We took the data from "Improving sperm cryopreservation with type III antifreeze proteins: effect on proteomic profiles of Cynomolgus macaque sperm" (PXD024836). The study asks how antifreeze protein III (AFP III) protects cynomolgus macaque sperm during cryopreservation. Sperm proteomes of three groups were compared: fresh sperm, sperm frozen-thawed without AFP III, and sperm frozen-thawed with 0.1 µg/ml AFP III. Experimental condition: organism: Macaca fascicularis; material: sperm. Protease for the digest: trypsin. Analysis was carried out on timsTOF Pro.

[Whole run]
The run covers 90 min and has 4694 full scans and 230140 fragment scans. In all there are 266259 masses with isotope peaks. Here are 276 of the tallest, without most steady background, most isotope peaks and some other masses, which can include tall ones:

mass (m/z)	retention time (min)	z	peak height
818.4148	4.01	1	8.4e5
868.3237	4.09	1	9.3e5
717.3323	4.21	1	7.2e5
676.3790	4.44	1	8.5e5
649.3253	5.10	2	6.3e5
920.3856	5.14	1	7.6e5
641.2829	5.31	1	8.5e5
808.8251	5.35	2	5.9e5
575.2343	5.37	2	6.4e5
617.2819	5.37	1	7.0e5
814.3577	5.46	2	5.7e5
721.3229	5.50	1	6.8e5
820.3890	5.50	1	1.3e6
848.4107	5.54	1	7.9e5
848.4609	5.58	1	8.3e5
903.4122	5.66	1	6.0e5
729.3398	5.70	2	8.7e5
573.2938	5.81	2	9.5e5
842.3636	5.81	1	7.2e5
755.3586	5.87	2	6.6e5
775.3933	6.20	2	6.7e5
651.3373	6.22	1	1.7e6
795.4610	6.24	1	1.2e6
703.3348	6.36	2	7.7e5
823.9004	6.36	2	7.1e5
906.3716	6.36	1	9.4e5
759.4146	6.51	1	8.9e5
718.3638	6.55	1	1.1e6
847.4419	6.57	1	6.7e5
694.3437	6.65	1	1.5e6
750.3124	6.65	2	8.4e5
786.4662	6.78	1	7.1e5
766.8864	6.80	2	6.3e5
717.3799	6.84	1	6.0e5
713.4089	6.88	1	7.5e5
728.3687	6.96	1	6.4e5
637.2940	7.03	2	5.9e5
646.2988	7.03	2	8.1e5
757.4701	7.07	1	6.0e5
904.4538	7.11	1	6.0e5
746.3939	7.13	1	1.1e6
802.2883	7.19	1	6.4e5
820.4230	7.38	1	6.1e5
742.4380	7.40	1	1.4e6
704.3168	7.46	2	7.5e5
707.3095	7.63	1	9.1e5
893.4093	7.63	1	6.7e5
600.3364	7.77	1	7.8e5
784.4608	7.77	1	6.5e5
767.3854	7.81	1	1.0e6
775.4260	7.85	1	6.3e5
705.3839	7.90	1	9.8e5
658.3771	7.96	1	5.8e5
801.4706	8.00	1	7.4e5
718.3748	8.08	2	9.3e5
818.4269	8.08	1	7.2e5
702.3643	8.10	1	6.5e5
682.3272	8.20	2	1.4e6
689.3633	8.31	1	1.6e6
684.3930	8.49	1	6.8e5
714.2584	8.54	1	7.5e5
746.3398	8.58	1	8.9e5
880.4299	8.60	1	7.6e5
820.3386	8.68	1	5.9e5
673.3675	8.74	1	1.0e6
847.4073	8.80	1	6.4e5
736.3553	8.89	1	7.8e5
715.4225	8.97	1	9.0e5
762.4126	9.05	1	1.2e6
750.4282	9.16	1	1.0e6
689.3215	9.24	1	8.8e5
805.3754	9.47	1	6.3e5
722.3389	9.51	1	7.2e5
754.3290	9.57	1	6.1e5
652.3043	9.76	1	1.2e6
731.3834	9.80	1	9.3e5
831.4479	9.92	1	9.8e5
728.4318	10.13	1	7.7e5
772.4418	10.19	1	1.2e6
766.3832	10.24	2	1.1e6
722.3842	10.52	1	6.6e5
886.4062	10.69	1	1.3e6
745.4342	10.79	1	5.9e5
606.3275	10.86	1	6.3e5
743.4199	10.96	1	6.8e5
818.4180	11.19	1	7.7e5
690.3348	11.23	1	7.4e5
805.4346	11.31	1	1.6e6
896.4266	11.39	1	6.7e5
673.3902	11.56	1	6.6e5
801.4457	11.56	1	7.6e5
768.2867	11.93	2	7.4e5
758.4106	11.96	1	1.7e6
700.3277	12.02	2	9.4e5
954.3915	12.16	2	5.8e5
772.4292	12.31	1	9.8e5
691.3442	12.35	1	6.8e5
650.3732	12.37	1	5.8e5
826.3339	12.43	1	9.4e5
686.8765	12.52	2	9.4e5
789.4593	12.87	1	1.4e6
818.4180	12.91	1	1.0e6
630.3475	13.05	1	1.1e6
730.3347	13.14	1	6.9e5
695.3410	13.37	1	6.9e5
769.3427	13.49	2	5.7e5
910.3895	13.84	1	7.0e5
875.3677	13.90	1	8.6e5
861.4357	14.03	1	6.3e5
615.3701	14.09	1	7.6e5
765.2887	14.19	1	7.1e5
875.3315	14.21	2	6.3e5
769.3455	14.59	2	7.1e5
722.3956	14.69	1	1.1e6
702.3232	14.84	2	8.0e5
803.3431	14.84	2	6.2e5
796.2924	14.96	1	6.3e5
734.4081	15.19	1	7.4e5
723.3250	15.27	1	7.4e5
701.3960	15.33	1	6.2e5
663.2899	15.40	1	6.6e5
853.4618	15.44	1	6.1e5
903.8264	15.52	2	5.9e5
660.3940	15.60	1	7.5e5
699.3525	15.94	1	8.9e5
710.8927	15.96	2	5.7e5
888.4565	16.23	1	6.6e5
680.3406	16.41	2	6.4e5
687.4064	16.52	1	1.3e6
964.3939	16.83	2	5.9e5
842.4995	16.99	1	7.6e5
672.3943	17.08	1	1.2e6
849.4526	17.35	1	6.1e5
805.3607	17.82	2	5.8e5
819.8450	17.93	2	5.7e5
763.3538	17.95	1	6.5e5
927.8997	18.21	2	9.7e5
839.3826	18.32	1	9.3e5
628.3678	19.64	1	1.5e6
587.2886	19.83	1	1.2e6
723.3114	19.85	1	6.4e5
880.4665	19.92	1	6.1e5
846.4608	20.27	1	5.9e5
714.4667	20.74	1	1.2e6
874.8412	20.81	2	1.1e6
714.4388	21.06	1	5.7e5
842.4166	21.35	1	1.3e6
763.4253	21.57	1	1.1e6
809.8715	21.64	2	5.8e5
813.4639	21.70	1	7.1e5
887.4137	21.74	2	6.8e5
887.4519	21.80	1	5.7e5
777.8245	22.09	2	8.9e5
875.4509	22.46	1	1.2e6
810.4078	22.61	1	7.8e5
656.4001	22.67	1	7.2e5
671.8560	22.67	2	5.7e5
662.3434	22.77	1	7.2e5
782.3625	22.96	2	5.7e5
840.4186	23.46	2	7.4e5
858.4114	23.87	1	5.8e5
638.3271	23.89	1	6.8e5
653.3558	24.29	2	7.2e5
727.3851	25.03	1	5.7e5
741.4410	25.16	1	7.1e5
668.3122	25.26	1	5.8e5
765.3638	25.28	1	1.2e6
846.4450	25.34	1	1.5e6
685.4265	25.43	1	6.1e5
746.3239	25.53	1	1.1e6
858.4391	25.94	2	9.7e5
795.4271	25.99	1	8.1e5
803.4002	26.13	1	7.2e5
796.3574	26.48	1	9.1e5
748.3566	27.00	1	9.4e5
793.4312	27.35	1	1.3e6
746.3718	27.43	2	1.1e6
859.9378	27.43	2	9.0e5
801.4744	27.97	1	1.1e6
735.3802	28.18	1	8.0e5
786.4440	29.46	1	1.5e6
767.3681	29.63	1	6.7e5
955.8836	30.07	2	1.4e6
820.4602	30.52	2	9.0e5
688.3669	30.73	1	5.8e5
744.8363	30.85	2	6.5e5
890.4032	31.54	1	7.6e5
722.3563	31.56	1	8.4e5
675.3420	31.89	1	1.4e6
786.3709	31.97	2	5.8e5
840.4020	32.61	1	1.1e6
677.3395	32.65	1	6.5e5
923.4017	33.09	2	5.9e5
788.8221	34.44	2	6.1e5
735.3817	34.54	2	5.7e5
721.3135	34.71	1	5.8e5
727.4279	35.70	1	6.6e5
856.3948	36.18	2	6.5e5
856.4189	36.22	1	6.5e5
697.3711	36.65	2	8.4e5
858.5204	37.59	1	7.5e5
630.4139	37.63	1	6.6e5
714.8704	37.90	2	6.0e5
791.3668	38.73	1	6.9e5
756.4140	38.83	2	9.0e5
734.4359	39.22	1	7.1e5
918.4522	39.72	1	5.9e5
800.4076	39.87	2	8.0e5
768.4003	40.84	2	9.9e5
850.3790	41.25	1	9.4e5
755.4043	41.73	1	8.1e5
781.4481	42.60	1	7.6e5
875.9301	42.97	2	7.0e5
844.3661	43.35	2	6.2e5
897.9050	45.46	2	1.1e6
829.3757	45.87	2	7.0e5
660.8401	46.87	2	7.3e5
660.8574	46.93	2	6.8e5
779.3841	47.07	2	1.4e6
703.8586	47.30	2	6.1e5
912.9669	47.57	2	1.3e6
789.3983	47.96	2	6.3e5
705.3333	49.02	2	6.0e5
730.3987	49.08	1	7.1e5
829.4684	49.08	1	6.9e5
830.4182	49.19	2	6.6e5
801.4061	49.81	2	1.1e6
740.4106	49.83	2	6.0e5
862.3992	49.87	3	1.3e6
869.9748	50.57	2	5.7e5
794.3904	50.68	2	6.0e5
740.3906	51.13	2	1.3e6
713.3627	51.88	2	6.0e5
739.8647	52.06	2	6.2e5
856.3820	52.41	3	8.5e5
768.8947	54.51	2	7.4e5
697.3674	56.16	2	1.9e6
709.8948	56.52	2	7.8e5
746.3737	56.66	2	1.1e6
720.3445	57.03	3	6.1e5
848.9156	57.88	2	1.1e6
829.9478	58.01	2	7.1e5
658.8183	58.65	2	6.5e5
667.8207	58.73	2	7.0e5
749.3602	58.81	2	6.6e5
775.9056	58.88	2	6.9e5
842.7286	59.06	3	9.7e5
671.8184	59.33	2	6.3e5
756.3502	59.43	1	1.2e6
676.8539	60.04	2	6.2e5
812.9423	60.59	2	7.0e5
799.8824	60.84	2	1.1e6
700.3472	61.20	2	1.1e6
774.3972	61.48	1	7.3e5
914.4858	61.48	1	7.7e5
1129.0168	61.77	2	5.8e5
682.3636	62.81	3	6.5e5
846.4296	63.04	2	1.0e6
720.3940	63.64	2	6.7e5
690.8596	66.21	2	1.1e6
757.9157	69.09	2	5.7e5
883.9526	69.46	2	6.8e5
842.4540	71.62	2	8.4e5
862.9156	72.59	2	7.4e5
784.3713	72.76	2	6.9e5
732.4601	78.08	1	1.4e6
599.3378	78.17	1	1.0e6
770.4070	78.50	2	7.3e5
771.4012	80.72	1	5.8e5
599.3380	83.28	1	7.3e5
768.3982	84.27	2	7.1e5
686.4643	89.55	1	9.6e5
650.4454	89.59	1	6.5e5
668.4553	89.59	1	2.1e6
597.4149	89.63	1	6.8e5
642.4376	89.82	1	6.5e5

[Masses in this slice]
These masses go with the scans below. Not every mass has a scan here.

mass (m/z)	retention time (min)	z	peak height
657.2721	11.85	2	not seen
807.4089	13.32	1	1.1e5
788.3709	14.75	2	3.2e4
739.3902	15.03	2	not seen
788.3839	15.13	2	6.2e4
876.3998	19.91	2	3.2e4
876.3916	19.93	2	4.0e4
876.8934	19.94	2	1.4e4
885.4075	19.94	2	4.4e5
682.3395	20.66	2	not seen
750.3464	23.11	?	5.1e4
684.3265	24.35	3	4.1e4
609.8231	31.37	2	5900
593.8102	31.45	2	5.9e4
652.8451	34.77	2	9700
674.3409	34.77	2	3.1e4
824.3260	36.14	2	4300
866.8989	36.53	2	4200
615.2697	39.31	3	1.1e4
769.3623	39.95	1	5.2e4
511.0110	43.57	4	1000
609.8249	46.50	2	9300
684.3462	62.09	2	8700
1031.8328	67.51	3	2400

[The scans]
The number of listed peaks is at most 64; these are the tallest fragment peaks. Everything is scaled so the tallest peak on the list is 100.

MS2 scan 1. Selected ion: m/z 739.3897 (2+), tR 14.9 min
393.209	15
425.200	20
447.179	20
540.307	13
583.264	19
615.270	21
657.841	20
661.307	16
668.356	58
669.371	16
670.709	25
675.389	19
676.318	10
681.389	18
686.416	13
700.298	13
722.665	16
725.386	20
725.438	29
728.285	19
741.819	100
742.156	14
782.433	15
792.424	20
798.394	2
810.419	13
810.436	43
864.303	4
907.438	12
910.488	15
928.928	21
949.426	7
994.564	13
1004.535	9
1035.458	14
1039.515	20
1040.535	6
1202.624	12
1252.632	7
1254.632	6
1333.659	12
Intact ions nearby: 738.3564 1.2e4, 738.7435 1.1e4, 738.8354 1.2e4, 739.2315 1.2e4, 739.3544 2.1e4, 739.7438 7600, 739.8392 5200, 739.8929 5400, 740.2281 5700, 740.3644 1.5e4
Candidates:
1) KVAS[Dehydrated]AEIEPPPTEK [0.35]
2) something unlisted [0.65]
Ion assignments: 668.356 (y6); 910.488 (y8); 1039.515 (y9); 681.389 (b7); 810.436 (b8); 1004.535 (b10); 1202.624 (b12); 792.424 (b8-H2O); 657.841 (b13-NH3 2+); 782.433 (a8); 393.209 (internal PPPT); 425.200 (internal PPTE)

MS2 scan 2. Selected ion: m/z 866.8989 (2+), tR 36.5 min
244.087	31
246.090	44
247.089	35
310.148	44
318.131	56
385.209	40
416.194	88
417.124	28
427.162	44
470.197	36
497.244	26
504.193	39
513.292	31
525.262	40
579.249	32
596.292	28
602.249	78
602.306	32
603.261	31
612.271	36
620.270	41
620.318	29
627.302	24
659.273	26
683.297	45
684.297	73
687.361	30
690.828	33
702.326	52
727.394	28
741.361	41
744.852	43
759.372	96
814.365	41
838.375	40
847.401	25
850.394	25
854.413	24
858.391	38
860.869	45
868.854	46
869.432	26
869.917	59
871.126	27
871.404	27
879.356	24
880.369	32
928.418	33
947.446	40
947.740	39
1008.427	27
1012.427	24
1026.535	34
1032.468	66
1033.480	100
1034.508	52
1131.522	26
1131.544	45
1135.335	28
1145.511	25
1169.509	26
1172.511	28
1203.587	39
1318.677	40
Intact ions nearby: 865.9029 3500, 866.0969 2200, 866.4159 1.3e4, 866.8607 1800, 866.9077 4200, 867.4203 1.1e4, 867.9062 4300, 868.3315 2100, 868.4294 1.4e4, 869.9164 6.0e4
Candidates:
1) NMAVDAVSWNPYHTK [0.45]
2) something unlisted [0.55]
Ion assignments: 385.209 (y3); 759.372 (y6); 1032.468 (y8); 1131.544 (y9); 246.090 (b2); 416.194 (b4); 602.249 (b6); 741.361 (y6-H2O); 928.418 (y7-NH3); 684.297 (b7-NH3); 858.391 (precursor-NH3 2+)

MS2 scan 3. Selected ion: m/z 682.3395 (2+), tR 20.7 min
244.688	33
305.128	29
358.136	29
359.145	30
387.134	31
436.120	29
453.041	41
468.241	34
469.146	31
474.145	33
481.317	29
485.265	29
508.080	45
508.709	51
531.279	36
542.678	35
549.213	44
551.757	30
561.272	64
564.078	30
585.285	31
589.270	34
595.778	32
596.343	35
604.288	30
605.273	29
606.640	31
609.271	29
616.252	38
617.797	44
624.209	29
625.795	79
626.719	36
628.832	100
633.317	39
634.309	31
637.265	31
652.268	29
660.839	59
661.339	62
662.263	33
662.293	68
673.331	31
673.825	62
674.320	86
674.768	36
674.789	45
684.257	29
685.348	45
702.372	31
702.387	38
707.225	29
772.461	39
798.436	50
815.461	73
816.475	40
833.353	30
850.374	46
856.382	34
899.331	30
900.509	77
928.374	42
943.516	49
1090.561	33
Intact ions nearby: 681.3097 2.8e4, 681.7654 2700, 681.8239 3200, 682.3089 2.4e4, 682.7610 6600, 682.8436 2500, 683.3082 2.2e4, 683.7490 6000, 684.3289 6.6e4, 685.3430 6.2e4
Candidates:
1) LC[Carbamidomethyl]M[Oxidation]QIK[Carbamyl]NLER [0.90]
Ion assignments: 531.279 (y4); 702.387 (y5); 815.461 (y6); 943.516 (y7); 1090.561 (y8); 625.795 (y9 2+); 549.213 (b4); 662.293 (b5); 685.348 (y5-NH3); 798.436 (y6-NH3); 673.331 (precursor-H2O 2+); 673.825 (precursor-NH3 2+)

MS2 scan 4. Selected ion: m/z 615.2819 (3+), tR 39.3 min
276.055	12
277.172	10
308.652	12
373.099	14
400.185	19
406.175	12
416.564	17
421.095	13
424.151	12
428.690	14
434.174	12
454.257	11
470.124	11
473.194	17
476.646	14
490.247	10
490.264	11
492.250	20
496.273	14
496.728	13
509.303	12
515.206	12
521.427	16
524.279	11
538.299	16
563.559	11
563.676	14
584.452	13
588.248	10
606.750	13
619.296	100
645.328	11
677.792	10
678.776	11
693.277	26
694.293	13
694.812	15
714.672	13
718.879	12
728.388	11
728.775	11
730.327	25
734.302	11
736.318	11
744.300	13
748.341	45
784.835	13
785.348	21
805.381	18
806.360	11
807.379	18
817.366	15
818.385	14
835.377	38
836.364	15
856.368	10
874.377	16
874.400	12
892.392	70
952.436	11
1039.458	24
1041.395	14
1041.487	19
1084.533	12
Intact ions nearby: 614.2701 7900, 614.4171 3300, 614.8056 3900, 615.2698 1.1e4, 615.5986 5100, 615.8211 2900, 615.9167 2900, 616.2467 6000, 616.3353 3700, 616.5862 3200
Candidates:
1) KFPPYN[Deamidated]GFGSEEDSLR [0.90]
Ion assignments: 490.264 (y4); 619.296 (y5); 748.341 (y6); 835.377 (y7); 892.392 (y8); 1039.458 (y9); 736.318 (y13 2+); 784.835 (y14 2+); 805.381 (b7); 952.436 (b8); 677.792 (b12 2+); 730.327 (y6-H2O); 817.366 (y7-H2O); 874.400 (y8-H2O); 678.776 (y12-H2O 2+); 308.652 (b5-NH3 2+); 496.728 (b9-NH3 2+)

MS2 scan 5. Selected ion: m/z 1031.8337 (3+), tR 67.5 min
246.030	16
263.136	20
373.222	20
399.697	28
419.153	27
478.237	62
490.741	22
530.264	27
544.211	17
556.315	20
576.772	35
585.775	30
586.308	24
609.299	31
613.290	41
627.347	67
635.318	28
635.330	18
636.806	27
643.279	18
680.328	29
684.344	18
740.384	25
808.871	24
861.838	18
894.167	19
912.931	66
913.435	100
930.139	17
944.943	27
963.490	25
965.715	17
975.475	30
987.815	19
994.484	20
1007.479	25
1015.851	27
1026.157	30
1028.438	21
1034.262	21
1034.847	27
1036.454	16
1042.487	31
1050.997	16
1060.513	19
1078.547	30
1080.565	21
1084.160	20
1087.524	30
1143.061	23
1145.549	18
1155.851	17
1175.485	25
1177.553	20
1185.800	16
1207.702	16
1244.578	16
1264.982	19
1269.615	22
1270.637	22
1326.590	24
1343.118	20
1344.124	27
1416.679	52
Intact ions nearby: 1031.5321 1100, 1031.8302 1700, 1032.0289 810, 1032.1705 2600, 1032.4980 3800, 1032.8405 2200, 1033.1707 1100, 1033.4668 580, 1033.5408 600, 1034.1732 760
Candidates:
1) RGQLTAPAC[Carbamidomethyl]SQVPLQDYQSALEASMKPF [0.90]
Ion assignments: 263.136 (y2); 609.299 (y5); 680.328 (y6); 912.931 (y16 2+); 556.315 (b5); 627.347 (b6); 478.237 (b9 2+); 585.775 (b11 2+); 1269.615 (b12); 635.318 (b12 2+); 740.384 (b14 2+); 1007.479 (b18 2+); 1050.997 (b19 2+); 1143.061 (b21 2+); 373.222 (y3-H2O); 975.475 (y9-H2O); 576.772 (b11-H2O 2+); 1042.487 (b19-NH3 2+); 1343.118 (b25-H2O 2+); 1026.157 (precursor-NH3 3+); 419.153 (internal EASM); 544.211 (internal PAC[Carbamidomethyl]SQ); 643.279 (internal PAC[Carbamidomethyl]SQV); 913.435 (y16 2+ isotope)

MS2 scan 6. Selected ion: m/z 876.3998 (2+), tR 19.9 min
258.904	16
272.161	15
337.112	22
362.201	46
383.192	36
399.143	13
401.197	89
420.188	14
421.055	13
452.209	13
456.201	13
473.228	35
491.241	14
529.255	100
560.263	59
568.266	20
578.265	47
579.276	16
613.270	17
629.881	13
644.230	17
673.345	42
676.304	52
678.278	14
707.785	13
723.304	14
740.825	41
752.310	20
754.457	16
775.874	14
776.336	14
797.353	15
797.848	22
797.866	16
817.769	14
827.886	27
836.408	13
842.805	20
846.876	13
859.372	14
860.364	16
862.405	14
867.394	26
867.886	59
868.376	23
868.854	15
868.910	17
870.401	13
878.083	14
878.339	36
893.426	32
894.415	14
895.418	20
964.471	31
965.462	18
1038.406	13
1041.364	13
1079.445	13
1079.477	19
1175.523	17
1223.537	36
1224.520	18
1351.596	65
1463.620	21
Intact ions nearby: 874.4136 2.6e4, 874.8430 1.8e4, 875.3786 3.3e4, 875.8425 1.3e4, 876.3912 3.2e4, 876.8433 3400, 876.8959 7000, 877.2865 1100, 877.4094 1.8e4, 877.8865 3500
Candidates:
1) TGIEQGSDAGYLS[Dehydrated]ESQK [0.70]
2) TGIEQGSDAGYLSE[Dehydrated]SQK [0.15]
Ion assignments for the leading candidate: 362.201 (y3); 491.241 (y4); 560.263 (y5); 673.345 (y6); 836.408 (y7); 893.426 (y8); 964.471 (y9); 1079.477 (y10); 1223.537 (y12); 1351.596 (y13); 676.304 (y13 2+); 740.825 (y14 2+); 797.353 (y15 2+); 272.161 (b3); 401.197 (b4); 529.255 (b5); 859.372 (b9); 1079.445 (b11); 473.228 (y4-H2O); 1463.620 (y14-NH3); 383.192 (b4-H2O); 568.266 (b6-H2O); 1175.523 (b12-NH3); 867.394 (precursor-H2O 2+); 867.886 (precursor-NH3 2+); 797.848 (y15 2+ isotope)

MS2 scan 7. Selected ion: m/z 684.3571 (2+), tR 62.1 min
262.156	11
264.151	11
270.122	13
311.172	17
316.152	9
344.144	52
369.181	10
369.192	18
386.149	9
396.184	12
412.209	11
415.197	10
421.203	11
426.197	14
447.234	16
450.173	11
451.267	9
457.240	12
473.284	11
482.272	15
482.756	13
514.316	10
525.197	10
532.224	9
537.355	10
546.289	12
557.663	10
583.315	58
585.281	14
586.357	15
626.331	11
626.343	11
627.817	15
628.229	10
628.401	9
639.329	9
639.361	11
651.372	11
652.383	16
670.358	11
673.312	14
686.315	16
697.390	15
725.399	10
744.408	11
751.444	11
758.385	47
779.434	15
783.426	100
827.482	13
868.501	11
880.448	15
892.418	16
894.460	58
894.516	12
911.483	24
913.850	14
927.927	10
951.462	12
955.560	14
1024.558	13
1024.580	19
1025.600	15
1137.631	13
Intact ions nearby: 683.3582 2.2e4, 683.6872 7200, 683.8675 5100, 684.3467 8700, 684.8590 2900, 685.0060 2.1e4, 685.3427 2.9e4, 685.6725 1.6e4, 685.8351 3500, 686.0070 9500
Candidates:
1) DDILQSLTIVHN [0.99]
Ion assignments: 270.122 (y2); 369.192 (y3); 482.272 (y4); 583.315 (y5); 783.426 (y7); 911.483 (y8); 1024.580 (y9); 344.144 (b3); 585.281 (b5); 894.460 (y8-NH3); 316.152 (a3); 451.267 (internal TIVH)

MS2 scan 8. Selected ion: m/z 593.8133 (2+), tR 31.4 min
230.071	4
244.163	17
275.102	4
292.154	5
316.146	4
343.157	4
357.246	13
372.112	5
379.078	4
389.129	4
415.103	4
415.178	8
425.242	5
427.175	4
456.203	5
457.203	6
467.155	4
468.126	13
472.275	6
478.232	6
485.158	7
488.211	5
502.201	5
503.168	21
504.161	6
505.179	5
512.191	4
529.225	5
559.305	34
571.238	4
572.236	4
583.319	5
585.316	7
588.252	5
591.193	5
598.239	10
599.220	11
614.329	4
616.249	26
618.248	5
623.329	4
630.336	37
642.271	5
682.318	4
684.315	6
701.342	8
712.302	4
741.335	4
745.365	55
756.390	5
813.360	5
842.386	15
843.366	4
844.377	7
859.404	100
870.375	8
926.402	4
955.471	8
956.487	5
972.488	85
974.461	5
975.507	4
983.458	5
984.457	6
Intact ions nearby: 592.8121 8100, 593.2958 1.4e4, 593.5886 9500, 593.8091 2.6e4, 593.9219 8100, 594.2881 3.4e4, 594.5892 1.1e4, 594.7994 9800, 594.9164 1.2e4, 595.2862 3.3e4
Candidates:
1) TLLNDASDLPK [0.99]
Ion assignments: 244.163 (y2); 357.246 (y3); 472.275 (y4); 559.305 (y5); 630.336 (y6); 745.365 (y7); 859.404 (y8); 972.488 (y9); 842.386 (y8-NH3); 955.471 (y9-NH3); 478.232 (y9-NH3 2+); 813.360 (b8-NH3); 316.146 (internal SDL); 343.157 (internal LND); 389.129 (internal DASD)

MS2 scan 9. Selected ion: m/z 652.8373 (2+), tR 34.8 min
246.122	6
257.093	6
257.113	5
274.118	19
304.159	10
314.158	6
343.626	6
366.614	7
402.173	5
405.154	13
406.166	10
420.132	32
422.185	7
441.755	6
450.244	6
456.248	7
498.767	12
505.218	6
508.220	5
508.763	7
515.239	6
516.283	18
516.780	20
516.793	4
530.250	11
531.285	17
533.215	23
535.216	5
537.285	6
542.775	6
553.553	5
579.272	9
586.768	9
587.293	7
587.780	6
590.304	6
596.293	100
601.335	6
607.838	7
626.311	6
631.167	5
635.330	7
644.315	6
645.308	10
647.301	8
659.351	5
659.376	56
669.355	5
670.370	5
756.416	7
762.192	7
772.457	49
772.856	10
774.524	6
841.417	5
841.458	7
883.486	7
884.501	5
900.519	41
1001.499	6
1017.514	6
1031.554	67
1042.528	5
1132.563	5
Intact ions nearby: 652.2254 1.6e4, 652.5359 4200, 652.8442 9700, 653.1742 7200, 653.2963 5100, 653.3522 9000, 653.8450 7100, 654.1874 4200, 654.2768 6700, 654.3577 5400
Against scan 3, this peptide measures about 59.00 Da lighter. The peaks in common include scan 3's y4. Moved by the same mass, divided by the ion's charge: scan 3's y8 to 1031.554, y9 2+ to 596.293.
Candidates:
1) LC[Carbamidomethyl]MQIKNLER [0.99]
Ion assignments: 304.159 (y2); 531.285 (y4); 659.376 (y5); 772.457 (y6); 900.519 (y7); 1031.554 (y8); 516.283 (y8 2+); 596.293 (y9 2+); 274.118 (b2); 405.154 (b3); 533.215 (b4); 1001.499 (b8); 883.486 (y7-NH3); 441.755 (y7-H2O 2+); 587.293 (y9-H2O 2+); 587.780 (y9-NH3 2+); 246.122 (a2); 505.218 (a4); 644.315 (precursor-NH3 2+); 420.132 (internal C[Carbamidomethyl]MQ); 516.780 (y8 2+ isotope)

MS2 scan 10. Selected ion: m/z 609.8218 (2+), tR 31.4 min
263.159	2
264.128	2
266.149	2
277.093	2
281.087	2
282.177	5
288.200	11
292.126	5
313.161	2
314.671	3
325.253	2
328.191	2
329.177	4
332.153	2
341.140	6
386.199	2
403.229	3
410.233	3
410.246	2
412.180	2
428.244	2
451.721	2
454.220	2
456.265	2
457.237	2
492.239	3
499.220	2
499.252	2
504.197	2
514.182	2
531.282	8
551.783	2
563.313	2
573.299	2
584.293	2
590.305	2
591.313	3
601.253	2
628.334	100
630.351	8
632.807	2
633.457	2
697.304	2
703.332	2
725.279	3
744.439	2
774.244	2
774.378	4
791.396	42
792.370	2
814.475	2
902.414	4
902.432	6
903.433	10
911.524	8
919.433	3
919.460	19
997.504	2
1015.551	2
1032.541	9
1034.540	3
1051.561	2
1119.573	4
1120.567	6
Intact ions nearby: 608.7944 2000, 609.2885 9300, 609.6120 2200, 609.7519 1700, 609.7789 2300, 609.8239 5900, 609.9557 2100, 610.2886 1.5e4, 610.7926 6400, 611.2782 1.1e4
Candidates:
1) VSLQYPQDLR [0.99]
Ion assignments: 288.200 (y2); 403.229 (y3); 531.282 (y4); 628.334 (y5); 314.671 (y5 2+); 791.396 (y6); 919.460 (y7); 1032.541 (y8); 1119.573 (y9); 428.244 (b4); 591.313 (b5); 386.199 (y3-NH3); 774.378 (y6-NH3); 902.432 (y7-NH3); 451.721 (y7-NH3 2+); 551.783 (y9-NH3 2+); 282.177 (b3-H2O); 410.233 (b4-H2O); 573.299 (b5-H2O); 563.313 (a5); 292.126 (internal QY); 329.177 (internal SLQ); 341.140 (internal PQD); 492.239 (internal SLQY)

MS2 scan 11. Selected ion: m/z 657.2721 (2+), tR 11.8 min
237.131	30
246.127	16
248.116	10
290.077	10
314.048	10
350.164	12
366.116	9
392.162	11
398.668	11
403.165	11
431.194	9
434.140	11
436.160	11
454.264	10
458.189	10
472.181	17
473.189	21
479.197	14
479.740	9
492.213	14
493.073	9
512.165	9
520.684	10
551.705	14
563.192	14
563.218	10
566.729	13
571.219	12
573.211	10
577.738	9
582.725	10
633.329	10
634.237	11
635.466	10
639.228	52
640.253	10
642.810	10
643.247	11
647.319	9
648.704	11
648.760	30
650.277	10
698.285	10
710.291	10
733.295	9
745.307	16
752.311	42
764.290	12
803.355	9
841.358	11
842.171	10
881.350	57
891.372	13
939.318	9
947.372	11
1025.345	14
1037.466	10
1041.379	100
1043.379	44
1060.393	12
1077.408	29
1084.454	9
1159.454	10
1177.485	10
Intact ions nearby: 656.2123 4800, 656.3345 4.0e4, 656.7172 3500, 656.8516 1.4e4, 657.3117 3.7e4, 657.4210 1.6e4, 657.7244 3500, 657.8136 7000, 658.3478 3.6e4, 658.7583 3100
Candidates:
1) HVMSNTGNWMH [0.30]
2) something unlisted [0.70]
Ion assignments: 473.189 (y3); 745.307 (y6); 1077.408 (y9); 237.131 (b2); 841.358 (b8); 1060.393 (y9-NH3); 1159.454 (y10-NH3); 350.164 (b3-H2O); 710.291 (b7-NH3); 571.219 (b10-NH3 2+); 648.760 (precursor-NH3 2+)

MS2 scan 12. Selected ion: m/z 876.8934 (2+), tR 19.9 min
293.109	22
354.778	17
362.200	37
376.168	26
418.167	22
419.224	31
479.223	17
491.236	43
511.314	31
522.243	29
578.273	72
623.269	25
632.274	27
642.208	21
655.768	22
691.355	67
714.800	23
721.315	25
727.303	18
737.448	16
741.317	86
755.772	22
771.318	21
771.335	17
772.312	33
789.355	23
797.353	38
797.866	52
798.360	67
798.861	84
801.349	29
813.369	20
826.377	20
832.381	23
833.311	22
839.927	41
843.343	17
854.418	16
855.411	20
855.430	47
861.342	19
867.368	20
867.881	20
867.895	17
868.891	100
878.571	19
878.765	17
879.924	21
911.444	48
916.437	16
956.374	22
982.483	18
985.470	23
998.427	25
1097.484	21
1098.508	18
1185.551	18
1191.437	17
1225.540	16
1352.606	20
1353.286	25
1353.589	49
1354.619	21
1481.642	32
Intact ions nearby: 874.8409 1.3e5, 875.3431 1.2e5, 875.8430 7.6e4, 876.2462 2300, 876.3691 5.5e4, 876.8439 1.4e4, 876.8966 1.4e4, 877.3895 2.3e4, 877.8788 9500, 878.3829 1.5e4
Candidates:
1) TGIEQ[Ammonia-loss]GSDAGYLSESQK [0.70]
2) something unlisted [0.30]
Ion assignments: 362.200 (y3); 491.236 (y4); 578.273 (y5); 691.355 (y6); 854.418 (y7); 911.444 (y8); 982.483 (y9); 1352.606 (y13); 1481.642 (y14); 741.317 (y14 2+); 797.866 (y15 2+); 826.377 (y16 2+); 771.318 (b8); 789.355 (y15-NH3 2+); 867.895 (precursor-H2O 2+)

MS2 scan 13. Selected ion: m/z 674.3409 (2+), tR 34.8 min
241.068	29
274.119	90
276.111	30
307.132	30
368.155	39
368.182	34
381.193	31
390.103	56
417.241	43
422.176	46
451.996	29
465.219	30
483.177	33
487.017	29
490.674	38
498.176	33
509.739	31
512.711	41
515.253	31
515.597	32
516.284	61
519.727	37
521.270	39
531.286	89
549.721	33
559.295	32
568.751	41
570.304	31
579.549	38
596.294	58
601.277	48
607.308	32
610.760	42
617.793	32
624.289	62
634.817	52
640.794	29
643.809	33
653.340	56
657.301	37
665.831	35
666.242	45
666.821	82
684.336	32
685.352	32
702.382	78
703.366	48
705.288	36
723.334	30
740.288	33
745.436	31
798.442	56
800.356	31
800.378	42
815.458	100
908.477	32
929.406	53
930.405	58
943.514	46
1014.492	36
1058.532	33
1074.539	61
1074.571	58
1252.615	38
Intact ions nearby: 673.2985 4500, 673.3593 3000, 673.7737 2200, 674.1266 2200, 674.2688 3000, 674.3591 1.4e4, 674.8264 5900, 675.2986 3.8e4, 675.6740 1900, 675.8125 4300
Against scan 3, the neutral mass is about 16.00 Da lighter. The peaks in common include that scan's y4, y5, y6 and y7. Moved by the same mass, divided by the ion's charge: that scan's y8 to 1074.571, y9 2+ to 617.793.
Candidates:
1) LC[Carbamidomethyl]MQIK[Carbamyl]NLER [0.90]
Ion assignments: 417.241 (y3); 531.286 (y4); 702.382 (y5); 815.458 (y6); 943.514 (y7); 1074.571 (y8); 617.793 (y9 2+); 274.119 (b2); 685.352 (y5-NH3); 798.442 (y6-NH3); 800.378 (b6-NH3); 665.831 (precursor-NH3 2+)

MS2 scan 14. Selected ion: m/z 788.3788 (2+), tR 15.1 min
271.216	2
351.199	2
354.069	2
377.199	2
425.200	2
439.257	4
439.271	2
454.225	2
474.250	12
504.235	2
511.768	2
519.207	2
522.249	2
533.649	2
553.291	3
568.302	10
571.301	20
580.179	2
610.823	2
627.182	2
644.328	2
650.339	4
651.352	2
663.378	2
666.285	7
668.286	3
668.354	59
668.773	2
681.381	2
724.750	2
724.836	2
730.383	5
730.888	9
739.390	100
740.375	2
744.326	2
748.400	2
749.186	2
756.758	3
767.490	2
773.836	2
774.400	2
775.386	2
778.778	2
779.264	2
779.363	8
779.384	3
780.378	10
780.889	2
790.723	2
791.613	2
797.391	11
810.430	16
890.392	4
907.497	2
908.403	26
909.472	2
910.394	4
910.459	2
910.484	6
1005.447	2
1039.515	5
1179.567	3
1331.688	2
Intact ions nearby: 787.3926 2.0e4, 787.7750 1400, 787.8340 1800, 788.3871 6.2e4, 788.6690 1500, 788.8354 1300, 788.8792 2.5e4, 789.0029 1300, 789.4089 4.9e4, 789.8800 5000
Candidates:
1) KVAS[Phospho]AEIEPPPTEK [0.95]
Ion assignments: 377.199 (y3); 474.250 (y4); 571.301 (y5); 668.354 (y6); 797.391 (y7); 910.484 (y8); 1039.515 (y9); 666.285 (b6); 779.363 (b7); 908.403 (b8); 1005.447 (b9); 553.291 (y5-H2O); 650.339 (y6-H2O); 780.378 (y7-NH3); 1179.567 (y11-H3PO4); 439.257 (b5-H3PO4); 568.302 (b6-H3PO4); 681.381 (b7-H3PO4); 810.430 (b8-H3PO4); 890.392 (b8-H2O); 1331.688 (b13-H3PO4); 739.390 (precursor-H3PO4 2+); 779.384 (precursor-H2O 2+); 425.200 (internal PPTE); 522.249 (internal PPPTE)

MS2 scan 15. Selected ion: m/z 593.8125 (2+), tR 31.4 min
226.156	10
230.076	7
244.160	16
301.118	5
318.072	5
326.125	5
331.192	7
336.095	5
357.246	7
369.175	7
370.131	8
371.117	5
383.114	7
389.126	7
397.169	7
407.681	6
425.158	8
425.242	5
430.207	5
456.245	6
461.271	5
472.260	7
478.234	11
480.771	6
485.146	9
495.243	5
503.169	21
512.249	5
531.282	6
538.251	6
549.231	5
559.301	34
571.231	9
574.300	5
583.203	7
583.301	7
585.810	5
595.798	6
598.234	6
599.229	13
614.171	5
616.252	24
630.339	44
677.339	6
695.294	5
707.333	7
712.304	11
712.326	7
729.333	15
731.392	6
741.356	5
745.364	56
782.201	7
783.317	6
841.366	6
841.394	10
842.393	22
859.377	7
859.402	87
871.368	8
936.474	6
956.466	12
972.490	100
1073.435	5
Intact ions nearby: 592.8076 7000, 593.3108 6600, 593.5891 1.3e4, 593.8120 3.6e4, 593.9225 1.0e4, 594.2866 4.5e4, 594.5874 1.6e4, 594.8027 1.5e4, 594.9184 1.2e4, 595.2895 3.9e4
Same precursor as scan 8 and at about the same time. Shared peaks include scan 8's y2, y3, y5, y6, y7, y8 and y9.
Candidates:
1) TLLNDASDLPK [0.99]
Ion assignments: 244.160 (y2); 357.246 (y3); 559.301 (y5); 630.339 (y6); 745.364 (y7); 859.402 (y8); 430.207 (y8 2+); 972.490 (y9); 841.394 (y8-H2O); 478.234 (y9-NH3 2+); 230.076 (internal ND); 389.126 (internal DASD)

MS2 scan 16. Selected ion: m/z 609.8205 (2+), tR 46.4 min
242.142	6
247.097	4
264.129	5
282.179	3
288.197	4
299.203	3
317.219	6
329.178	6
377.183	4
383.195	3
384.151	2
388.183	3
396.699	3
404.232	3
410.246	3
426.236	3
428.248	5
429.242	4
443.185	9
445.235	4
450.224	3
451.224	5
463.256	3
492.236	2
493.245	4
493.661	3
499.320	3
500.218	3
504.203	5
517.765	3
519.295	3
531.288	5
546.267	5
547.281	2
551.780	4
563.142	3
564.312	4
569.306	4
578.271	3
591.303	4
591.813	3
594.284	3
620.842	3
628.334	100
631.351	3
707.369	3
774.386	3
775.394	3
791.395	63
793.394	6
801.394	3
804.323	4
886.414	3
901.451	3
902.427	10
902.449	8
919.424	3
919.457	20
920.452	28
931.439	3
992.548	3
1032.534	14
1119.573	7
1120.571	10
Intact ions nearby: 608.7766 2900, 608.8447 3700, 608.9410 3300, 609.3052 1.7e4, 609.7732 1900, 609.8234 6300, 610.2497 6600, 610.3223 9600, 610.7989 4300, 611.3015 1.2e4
The same precursor as scan 10, but 15 min later. The peaks in common include scan 10's b5, y2, y4, y5, y6, y7, y8 and y9.
Candidates:
1) VSLQYPQDLR [0.99]
Ion assignments: 288.197 (y2); 531.288 (y4); 628.334 (y5); 791.395 (y6); 919.457 (y7); 1032.534 (y8); 1119.573 (y9); 428.248 (b4); 591.303 (b5); 931.439 (b8); 774.386 (y6-NH3); 901.451 (y7-H2O); 902.427 (y7-NH3); 451.224 (y7-H2O 2+); 551.780 (y9-NH3 2+); 282.179 (b3-H2O); 410.246 (b4-H2O); 329.178 (internal SLQ); 504.203 (internal YPQD)

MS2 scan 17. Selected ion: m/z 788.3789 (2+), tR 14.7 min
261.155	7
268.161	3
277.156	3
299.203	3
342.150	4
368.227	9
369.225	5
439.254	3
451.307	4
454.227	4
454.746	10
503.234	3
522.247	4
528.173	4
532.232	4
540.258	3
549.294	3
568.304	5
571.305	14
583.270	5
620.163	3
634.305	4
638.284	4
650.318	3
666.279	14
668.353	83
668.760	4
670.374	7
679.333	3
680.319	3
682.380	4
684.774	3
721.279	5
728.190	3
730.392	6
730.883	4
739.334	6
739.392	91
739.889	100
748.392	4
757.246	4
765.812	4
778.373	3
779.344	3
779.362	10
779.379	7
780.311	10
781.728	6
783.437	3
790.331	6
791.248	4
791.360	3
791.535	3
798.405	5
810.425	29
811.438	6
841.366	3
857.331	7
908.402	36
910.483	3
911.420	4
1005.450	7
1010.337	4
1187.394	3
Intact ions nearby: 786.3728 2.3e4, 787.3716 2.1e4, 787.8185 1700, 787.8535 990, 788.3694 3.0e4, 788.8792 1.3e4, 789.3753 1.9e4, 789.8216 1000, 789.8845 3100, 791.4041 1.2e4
The same precursor as scan 14 and at about the same time. Recurring here: scan 14's b6, b7, b8, b9, y5, y6 and y8.
Candidates:
1) KVAS[Phospho]AEIEPPPTEK [0.85]
2) something unlisted [0.15]
Ion assignments: 571.305 (y5); 668.353 (y6); 910.483 (y8); 299.203 (b3); 666.279 (b6); 779.362 (b7); 908.402 (b8); 1005.450 (b9); 503.234 (b9 2+); 368.227 (b4-H3PO4); 439.254 (b5-H3PO4); 568.304 (b6-H3PO4); 810.425 (b8-H3PO4); 638.284 (a6); 739.392 (precursor-H3PO4 2+); 779.379 (precursor-H2O 2+); 522.247 (internal PPPTE); 739.889 (precursor-H3PO4 2+ isotope)

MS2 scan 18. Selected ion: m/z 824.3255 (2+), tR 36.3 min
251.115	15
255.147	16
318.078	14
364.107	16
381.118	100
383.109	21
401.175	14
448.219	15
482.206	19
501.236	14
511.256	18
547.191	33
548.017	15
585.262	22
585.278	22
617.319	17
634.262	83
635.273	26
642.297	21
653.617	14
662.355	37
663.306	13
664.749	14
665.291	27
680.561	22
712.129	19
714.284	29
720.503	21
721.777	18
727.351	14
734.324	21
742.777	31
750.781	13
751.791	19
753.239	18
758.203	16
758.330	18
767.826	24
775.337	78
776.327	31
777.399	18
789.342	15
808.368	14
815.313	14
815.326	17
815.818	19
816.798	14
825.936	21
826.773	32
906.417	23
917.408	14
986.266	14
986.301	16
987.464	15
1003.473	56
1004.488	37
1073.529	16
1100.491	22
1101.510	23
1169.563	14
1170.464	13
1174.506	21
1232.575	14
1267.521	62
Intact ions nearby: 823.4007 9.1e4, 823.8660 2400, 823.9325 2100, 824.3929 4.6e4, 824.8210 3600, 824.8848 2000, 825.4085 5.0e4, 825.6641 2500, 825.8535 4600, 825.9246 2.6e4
Candidates:
1) YGC[Carbamidomethyl]PS[Phospho]PEDTLIC[Carbamidomethyl]R [0.99]
Ion assignments: 448.219 (y3); 662.355 (y5); 777.399 (y6); 906.417 (y7); 1003.473 (y8); 1170.464 (y9); 1267.521 (y10); 634.262 (y10 2+); 714.284 (y11 2+); 742.777 (y12 2+); 381.118 (b3); 986.301 (b8); 1169.563 (y10-H3PO4); 585.278 (y10-H3PO4 2+); 665.291 (y11-H3PO4 2+); 547.191 (b5-H3PO4); 775.337 (precursor-H3PO4 2+); 815.326 (precursor-H2O 2+); 815.818 (precursor-NH3 2+)

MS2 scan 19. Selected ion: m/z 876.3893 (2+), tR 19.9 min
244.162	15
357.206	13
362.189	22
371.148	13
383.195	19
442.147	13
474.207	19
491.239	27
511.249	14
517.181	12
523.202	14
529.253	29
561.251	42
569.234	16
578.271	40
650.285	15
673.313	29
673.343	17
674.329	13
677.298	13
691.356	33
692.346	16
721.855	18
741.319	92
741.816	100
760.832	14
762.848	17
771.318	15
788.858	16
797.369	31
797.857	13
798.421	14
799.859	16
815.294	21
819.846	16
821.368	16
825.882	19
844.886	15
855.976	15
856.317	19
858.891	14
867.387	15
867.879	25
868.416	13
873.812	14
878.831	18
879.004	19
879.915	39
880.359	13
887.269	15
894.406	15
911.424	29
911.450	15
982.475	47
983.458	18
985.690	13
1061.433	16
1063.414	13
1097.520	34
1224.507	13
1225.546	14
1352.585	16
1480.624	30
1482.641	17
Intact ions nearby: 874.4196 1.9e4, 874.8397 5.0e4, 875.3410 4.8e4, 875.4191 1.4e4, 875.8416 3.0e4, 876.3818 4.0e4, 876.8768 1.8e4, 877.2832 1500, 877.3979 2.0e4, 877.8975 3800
Candidates:
1) TGIE[Dehydrated]QGSDAGYLSESQK [0.50]
2) T[Dehydrated]GIEQGSDAGYLSESQK [0.25]
3) TGIEQGSD[Dehydrated]AGYLSESQK [0.05]
4) something unlisted [0.20]
Ion assignments for the leading candidate: 491.239 (y4); 578.271 (y5); 691.356 (y6); 911.450 (y8); 982.475 (y9); 1097.520 (y10); 797.369 (y15 2+); 825.882 (y16 2+); 383.195 (b4); 511.249 (b5); 1061.433 (b11); 561.251 (y5-NH3); 673.343 (y6-H2O); 674.329 (y6-NH3); 894.406 (y8-NH3); 1352.585 (y13-NH3); 788.858 (y15-NH3 2+); 244.162 (a3); 867.387 (precursor-H2O 2+); 867.879 (precursor-NH3 2+)

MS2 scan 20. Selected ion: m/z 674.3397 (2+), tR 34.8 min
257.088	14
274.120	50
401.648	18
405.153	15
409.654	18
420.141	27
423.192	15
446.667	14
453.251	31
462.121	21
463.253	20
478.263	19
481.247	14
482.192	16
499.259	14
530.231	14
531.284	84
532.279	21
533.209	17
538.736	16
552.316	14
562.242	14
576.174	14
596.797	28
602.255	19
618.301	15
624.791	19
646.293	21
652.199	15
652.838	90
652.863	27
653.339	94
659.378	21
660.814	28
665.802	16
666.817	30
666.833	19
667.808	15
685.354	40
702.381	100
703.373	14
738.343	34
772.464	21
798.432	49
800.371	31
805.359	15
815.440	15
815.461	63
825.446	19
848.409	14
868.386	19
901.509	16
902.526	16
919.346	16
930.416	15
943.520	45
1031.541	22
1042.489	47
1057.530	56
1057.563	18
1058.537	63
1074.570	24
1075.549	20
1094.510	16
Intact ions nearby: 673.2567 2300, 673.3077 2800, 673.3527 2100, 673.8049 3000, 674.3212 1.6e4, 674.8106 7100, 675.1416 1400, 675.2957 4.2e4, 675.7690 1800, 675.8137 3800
The same precursor as scan 13 and at about the same time. Shared peaks include that scan's b2, y4, y5, y6, y7 and y8.
Candidates:
1) LC[Carbamidomethyl]MQIK[Carbamyl]NLER [0.90]
Ion assignments: 531.284 (y4); 702.381 (y5); 815.461 (y6); 943.520 (y7); 1074.570 (y8); 274.120 (b2); 405.153 (b3); 533.209 (b4); 646.293 (b5); 685.354 (y5-NH3); 798.432 (y6-NH3); 463.253 (y7-H2O 2+); 1057.530 (y8-NH3); 800.371 (b6-NH3); 618.301 (a5); 1058.537 (y8-NH3 isotope)

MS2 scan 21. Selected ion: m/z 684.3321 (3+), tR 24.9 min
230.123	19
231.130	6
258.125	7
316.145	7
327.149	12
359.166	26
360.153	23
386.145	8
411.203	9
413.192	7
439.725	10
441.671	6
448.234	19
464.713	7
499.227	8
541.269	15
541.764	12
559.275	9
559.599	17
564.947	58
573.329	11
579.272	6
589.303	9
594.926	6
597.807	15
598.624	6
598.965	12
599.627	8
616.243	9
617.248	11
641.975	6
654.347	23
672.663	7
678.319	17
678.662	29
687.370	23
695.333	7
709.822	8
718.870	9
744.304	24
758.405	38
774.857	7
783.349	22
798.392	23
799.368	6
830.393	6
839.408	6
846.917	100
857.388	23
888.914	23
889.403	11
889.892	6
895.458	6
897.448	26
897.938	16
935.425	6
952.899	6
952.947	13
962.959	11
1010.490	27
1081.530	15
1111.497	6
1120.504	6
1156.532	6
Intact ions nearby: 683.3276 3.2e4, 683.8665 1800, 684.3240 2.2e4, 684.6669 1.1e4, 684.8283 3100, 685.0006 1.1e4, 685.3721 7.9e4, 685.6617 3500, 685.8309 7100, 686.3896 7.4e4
Candidates:
1) QFT[Dehydrated]PC[Carbamidomethyl]QLLADHANSPNKK [0.70]
2) something unlisted [0.30]
Ion assignments: 573.329 (y5); 687.370 (y6); 758.405 (y7); 895.458 (y8); 448.234 (y8 2+); 1010.490 (y9); 1081.530 (y10); 541.269 (y10 2+); 597.807 (y11 2+); 654.347 (y12 2+); 798.392 (y14 2+); 846.917 (y15 2+); 564.947 (y15 3+); 359.166 (b3); 616.243 (b5); 744.304 (b6); 857.388 (b7); 1156.532 (b10); 783.349 (b14 2+); 952.947 (b17 2+); 439.725 (y8-NH3 2+); 258.125 (b2-H2O); 678.662 (precursor-NH3 3+); 386.145 (internal PC[Carbamidomethyl]Q); 499.227 (internal PC[Carbamidomethyl]QL)

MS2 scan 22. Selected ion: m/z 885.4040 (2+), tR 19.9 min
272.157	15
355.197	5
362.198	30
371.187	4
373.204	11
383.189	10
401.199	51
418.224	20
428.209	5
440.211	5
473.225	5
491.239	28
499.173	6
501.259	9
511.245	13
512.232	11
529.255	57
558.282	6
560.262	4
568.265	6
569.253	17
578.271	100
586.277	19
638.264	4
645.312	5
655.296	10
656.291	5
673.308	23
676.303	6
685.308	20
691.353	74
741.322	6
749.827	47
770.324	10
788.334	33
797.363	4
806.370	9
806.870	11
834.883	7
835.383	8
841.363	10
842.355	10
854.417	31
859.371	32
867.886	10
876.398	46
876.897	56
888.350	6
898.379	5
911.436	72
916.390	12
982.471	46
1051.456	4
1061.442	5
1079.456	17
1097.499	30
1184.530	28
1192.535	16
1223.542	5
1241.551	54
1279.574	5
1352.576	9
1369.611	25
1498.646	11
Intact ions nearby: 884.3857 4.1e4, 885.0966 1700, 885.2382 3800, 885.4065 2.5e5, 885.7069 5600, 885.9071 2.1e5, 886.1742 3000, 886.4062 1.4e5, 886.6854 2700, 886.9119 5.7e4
Candidates:
1) TGIEQGSDAGYLSESQK [0.99]
Ion assignments: 362.198 (y3); 491.239 (y4); 578.271 (y5); 691.353 (y6); 854.417 (y7); 911.436 (y8); 982.471 (y9); 1097.499 (y10); 1184.530 (y11); 1241.551 (y12); 1369.611 (y13); 685.308 (y13 2+); 1498.646 (y14); 749.827 (y14 2+); 806.370 (y15 2+); 834.883 (y16 2+); 272.157 (b3); 401.199 (b4); 529.255 (b5); 586.277 (b6); 673.308 (b7); 788.334 (b8); 859.371 (b9); 916.390 (b10); 1079.456 (b11); 1192.535 (b12); 1279.574 (b13); 473.225 (y4-H2O); 560.262 (y5-H2O); 1223.542 (y12-H2O); 1352.576 (y13-NH3); 676.303 (y13-H2O 2+); 741.322 (y14-NH3 2+); 797.363 (y15-H2O 2+); 383.189 (b4-H2O); 511.245 (b5-H2O); 512.232 (b5-NH3); 568.265 (b6-H2O); 569.253 (b6-NH3); 655.296 (b7-H2O); 770.324 (b8-H2O); 841.363 (b9-H2O); 898.379 (b10-H2O); 1061.442 (b11-H2O); 373.204 (a4); 501.259 (a5); 558.282 (a6); 645.312 (a7); 1051.456 (a11); 876.398 (precursor-H2O 2+); 876.897 (precursor-NH3 2+); 371.187 (internal IEQ); 428.209 (internal GIEQ); 806.870 (y15 2+ isotope); 835.383 (y16 2+ isotope)

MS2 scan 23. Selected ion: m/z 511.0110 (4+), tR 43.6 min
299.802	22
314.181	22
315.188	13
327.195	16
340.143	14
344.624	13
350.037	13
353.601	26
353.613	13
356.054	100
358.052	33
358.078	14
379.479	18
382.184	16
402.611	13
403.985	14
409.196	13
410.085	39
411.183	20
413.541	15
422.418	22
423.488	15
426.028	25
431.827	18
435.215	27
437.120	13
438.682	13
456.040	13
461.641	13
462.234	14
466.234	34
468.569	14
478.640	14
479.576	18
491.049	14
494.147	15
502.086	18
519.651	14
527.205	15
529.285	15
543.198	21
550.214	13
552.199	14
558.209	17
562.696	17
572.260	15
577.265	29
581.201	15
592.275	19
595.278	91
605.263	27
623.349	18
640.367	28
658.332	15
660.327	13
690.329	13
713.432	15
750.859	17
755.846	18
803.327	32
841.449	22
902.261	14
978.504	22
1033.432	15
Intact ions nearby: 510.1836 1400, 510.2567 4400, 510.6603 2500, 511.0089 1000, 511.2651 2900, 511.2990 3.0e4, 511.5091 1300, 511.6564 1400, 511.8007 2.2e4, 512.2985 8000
Candidates:
1) KNALNVEMYHEIMHALK [0.90]
Ion assignments: 841.449 (y7); 978.504 (y8); 750.859 (y12 2+); 314.181 (b3); 640.367 (b6); 623.349 (b6-NH3); 592.275 (b10-NH3 2+)

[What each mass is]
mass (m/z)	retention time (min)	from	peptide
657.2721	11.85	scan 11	HVMSNTGNWMH (only a guess)
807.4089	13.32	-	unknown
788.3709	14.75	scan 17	KVAS[Phospho]AEIEPPPTEK
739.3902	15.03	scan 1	KVAS[Dehydrated]AEIEPPPTEK (only a guess)
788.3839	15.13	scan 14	KVAS[Phospho]AEIEPPPTEK
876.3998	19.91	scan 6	TGIEQGSDAGYLS[Dehydrated]ESQK (site uncertain)
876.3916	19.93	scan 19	TGIE[Dehydrated]QGSDAGYLSESQK (site uncertain)
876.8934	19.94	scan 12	TGIEQ[Ammonia-loss]GSDAGYLSESQK (uncertain)
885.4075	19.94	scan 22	TGIEQGSDAGYLSESQK
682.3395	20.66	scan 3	LC[Carbamidomethyl]M[Oxidation]QIK[Carbamyl]NLER
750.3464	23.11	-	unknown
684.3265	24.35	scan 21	QFT[Dehydrated]PC[Carbamidomethyl]QLLADHANSPNKK (uncertain)
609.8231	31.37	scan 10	VSLQYPQDLR
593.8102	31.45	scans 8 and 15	TLLNDASDLPK
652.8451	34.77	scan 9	LC[Carbamidomethyl]MQIKNLER
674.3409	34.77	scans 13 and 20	LC[Carbamidomethyl]MQIK[Carbamyl]NLER
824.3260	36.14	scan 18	YGC[Carbamidomethyl]PS[Phospho]PEDTLIC[Carbamidomethyl]R
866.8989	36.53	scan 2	NMAVDAVSWNPYHTK (only a guess)
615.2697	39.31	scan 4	KFPPYN[Deamidated]GFGSEEDSLR
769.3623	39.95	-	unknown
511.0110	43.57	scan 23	KNALNVEMYHEIMHALK
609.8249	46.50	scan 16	VSLQYPQDLR
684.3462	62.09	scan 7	DDILQSLTIVHN
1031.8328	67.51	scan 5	RGQLTAPAC[Carbamidomethyl]SQVPLQDYQSALEASMKPF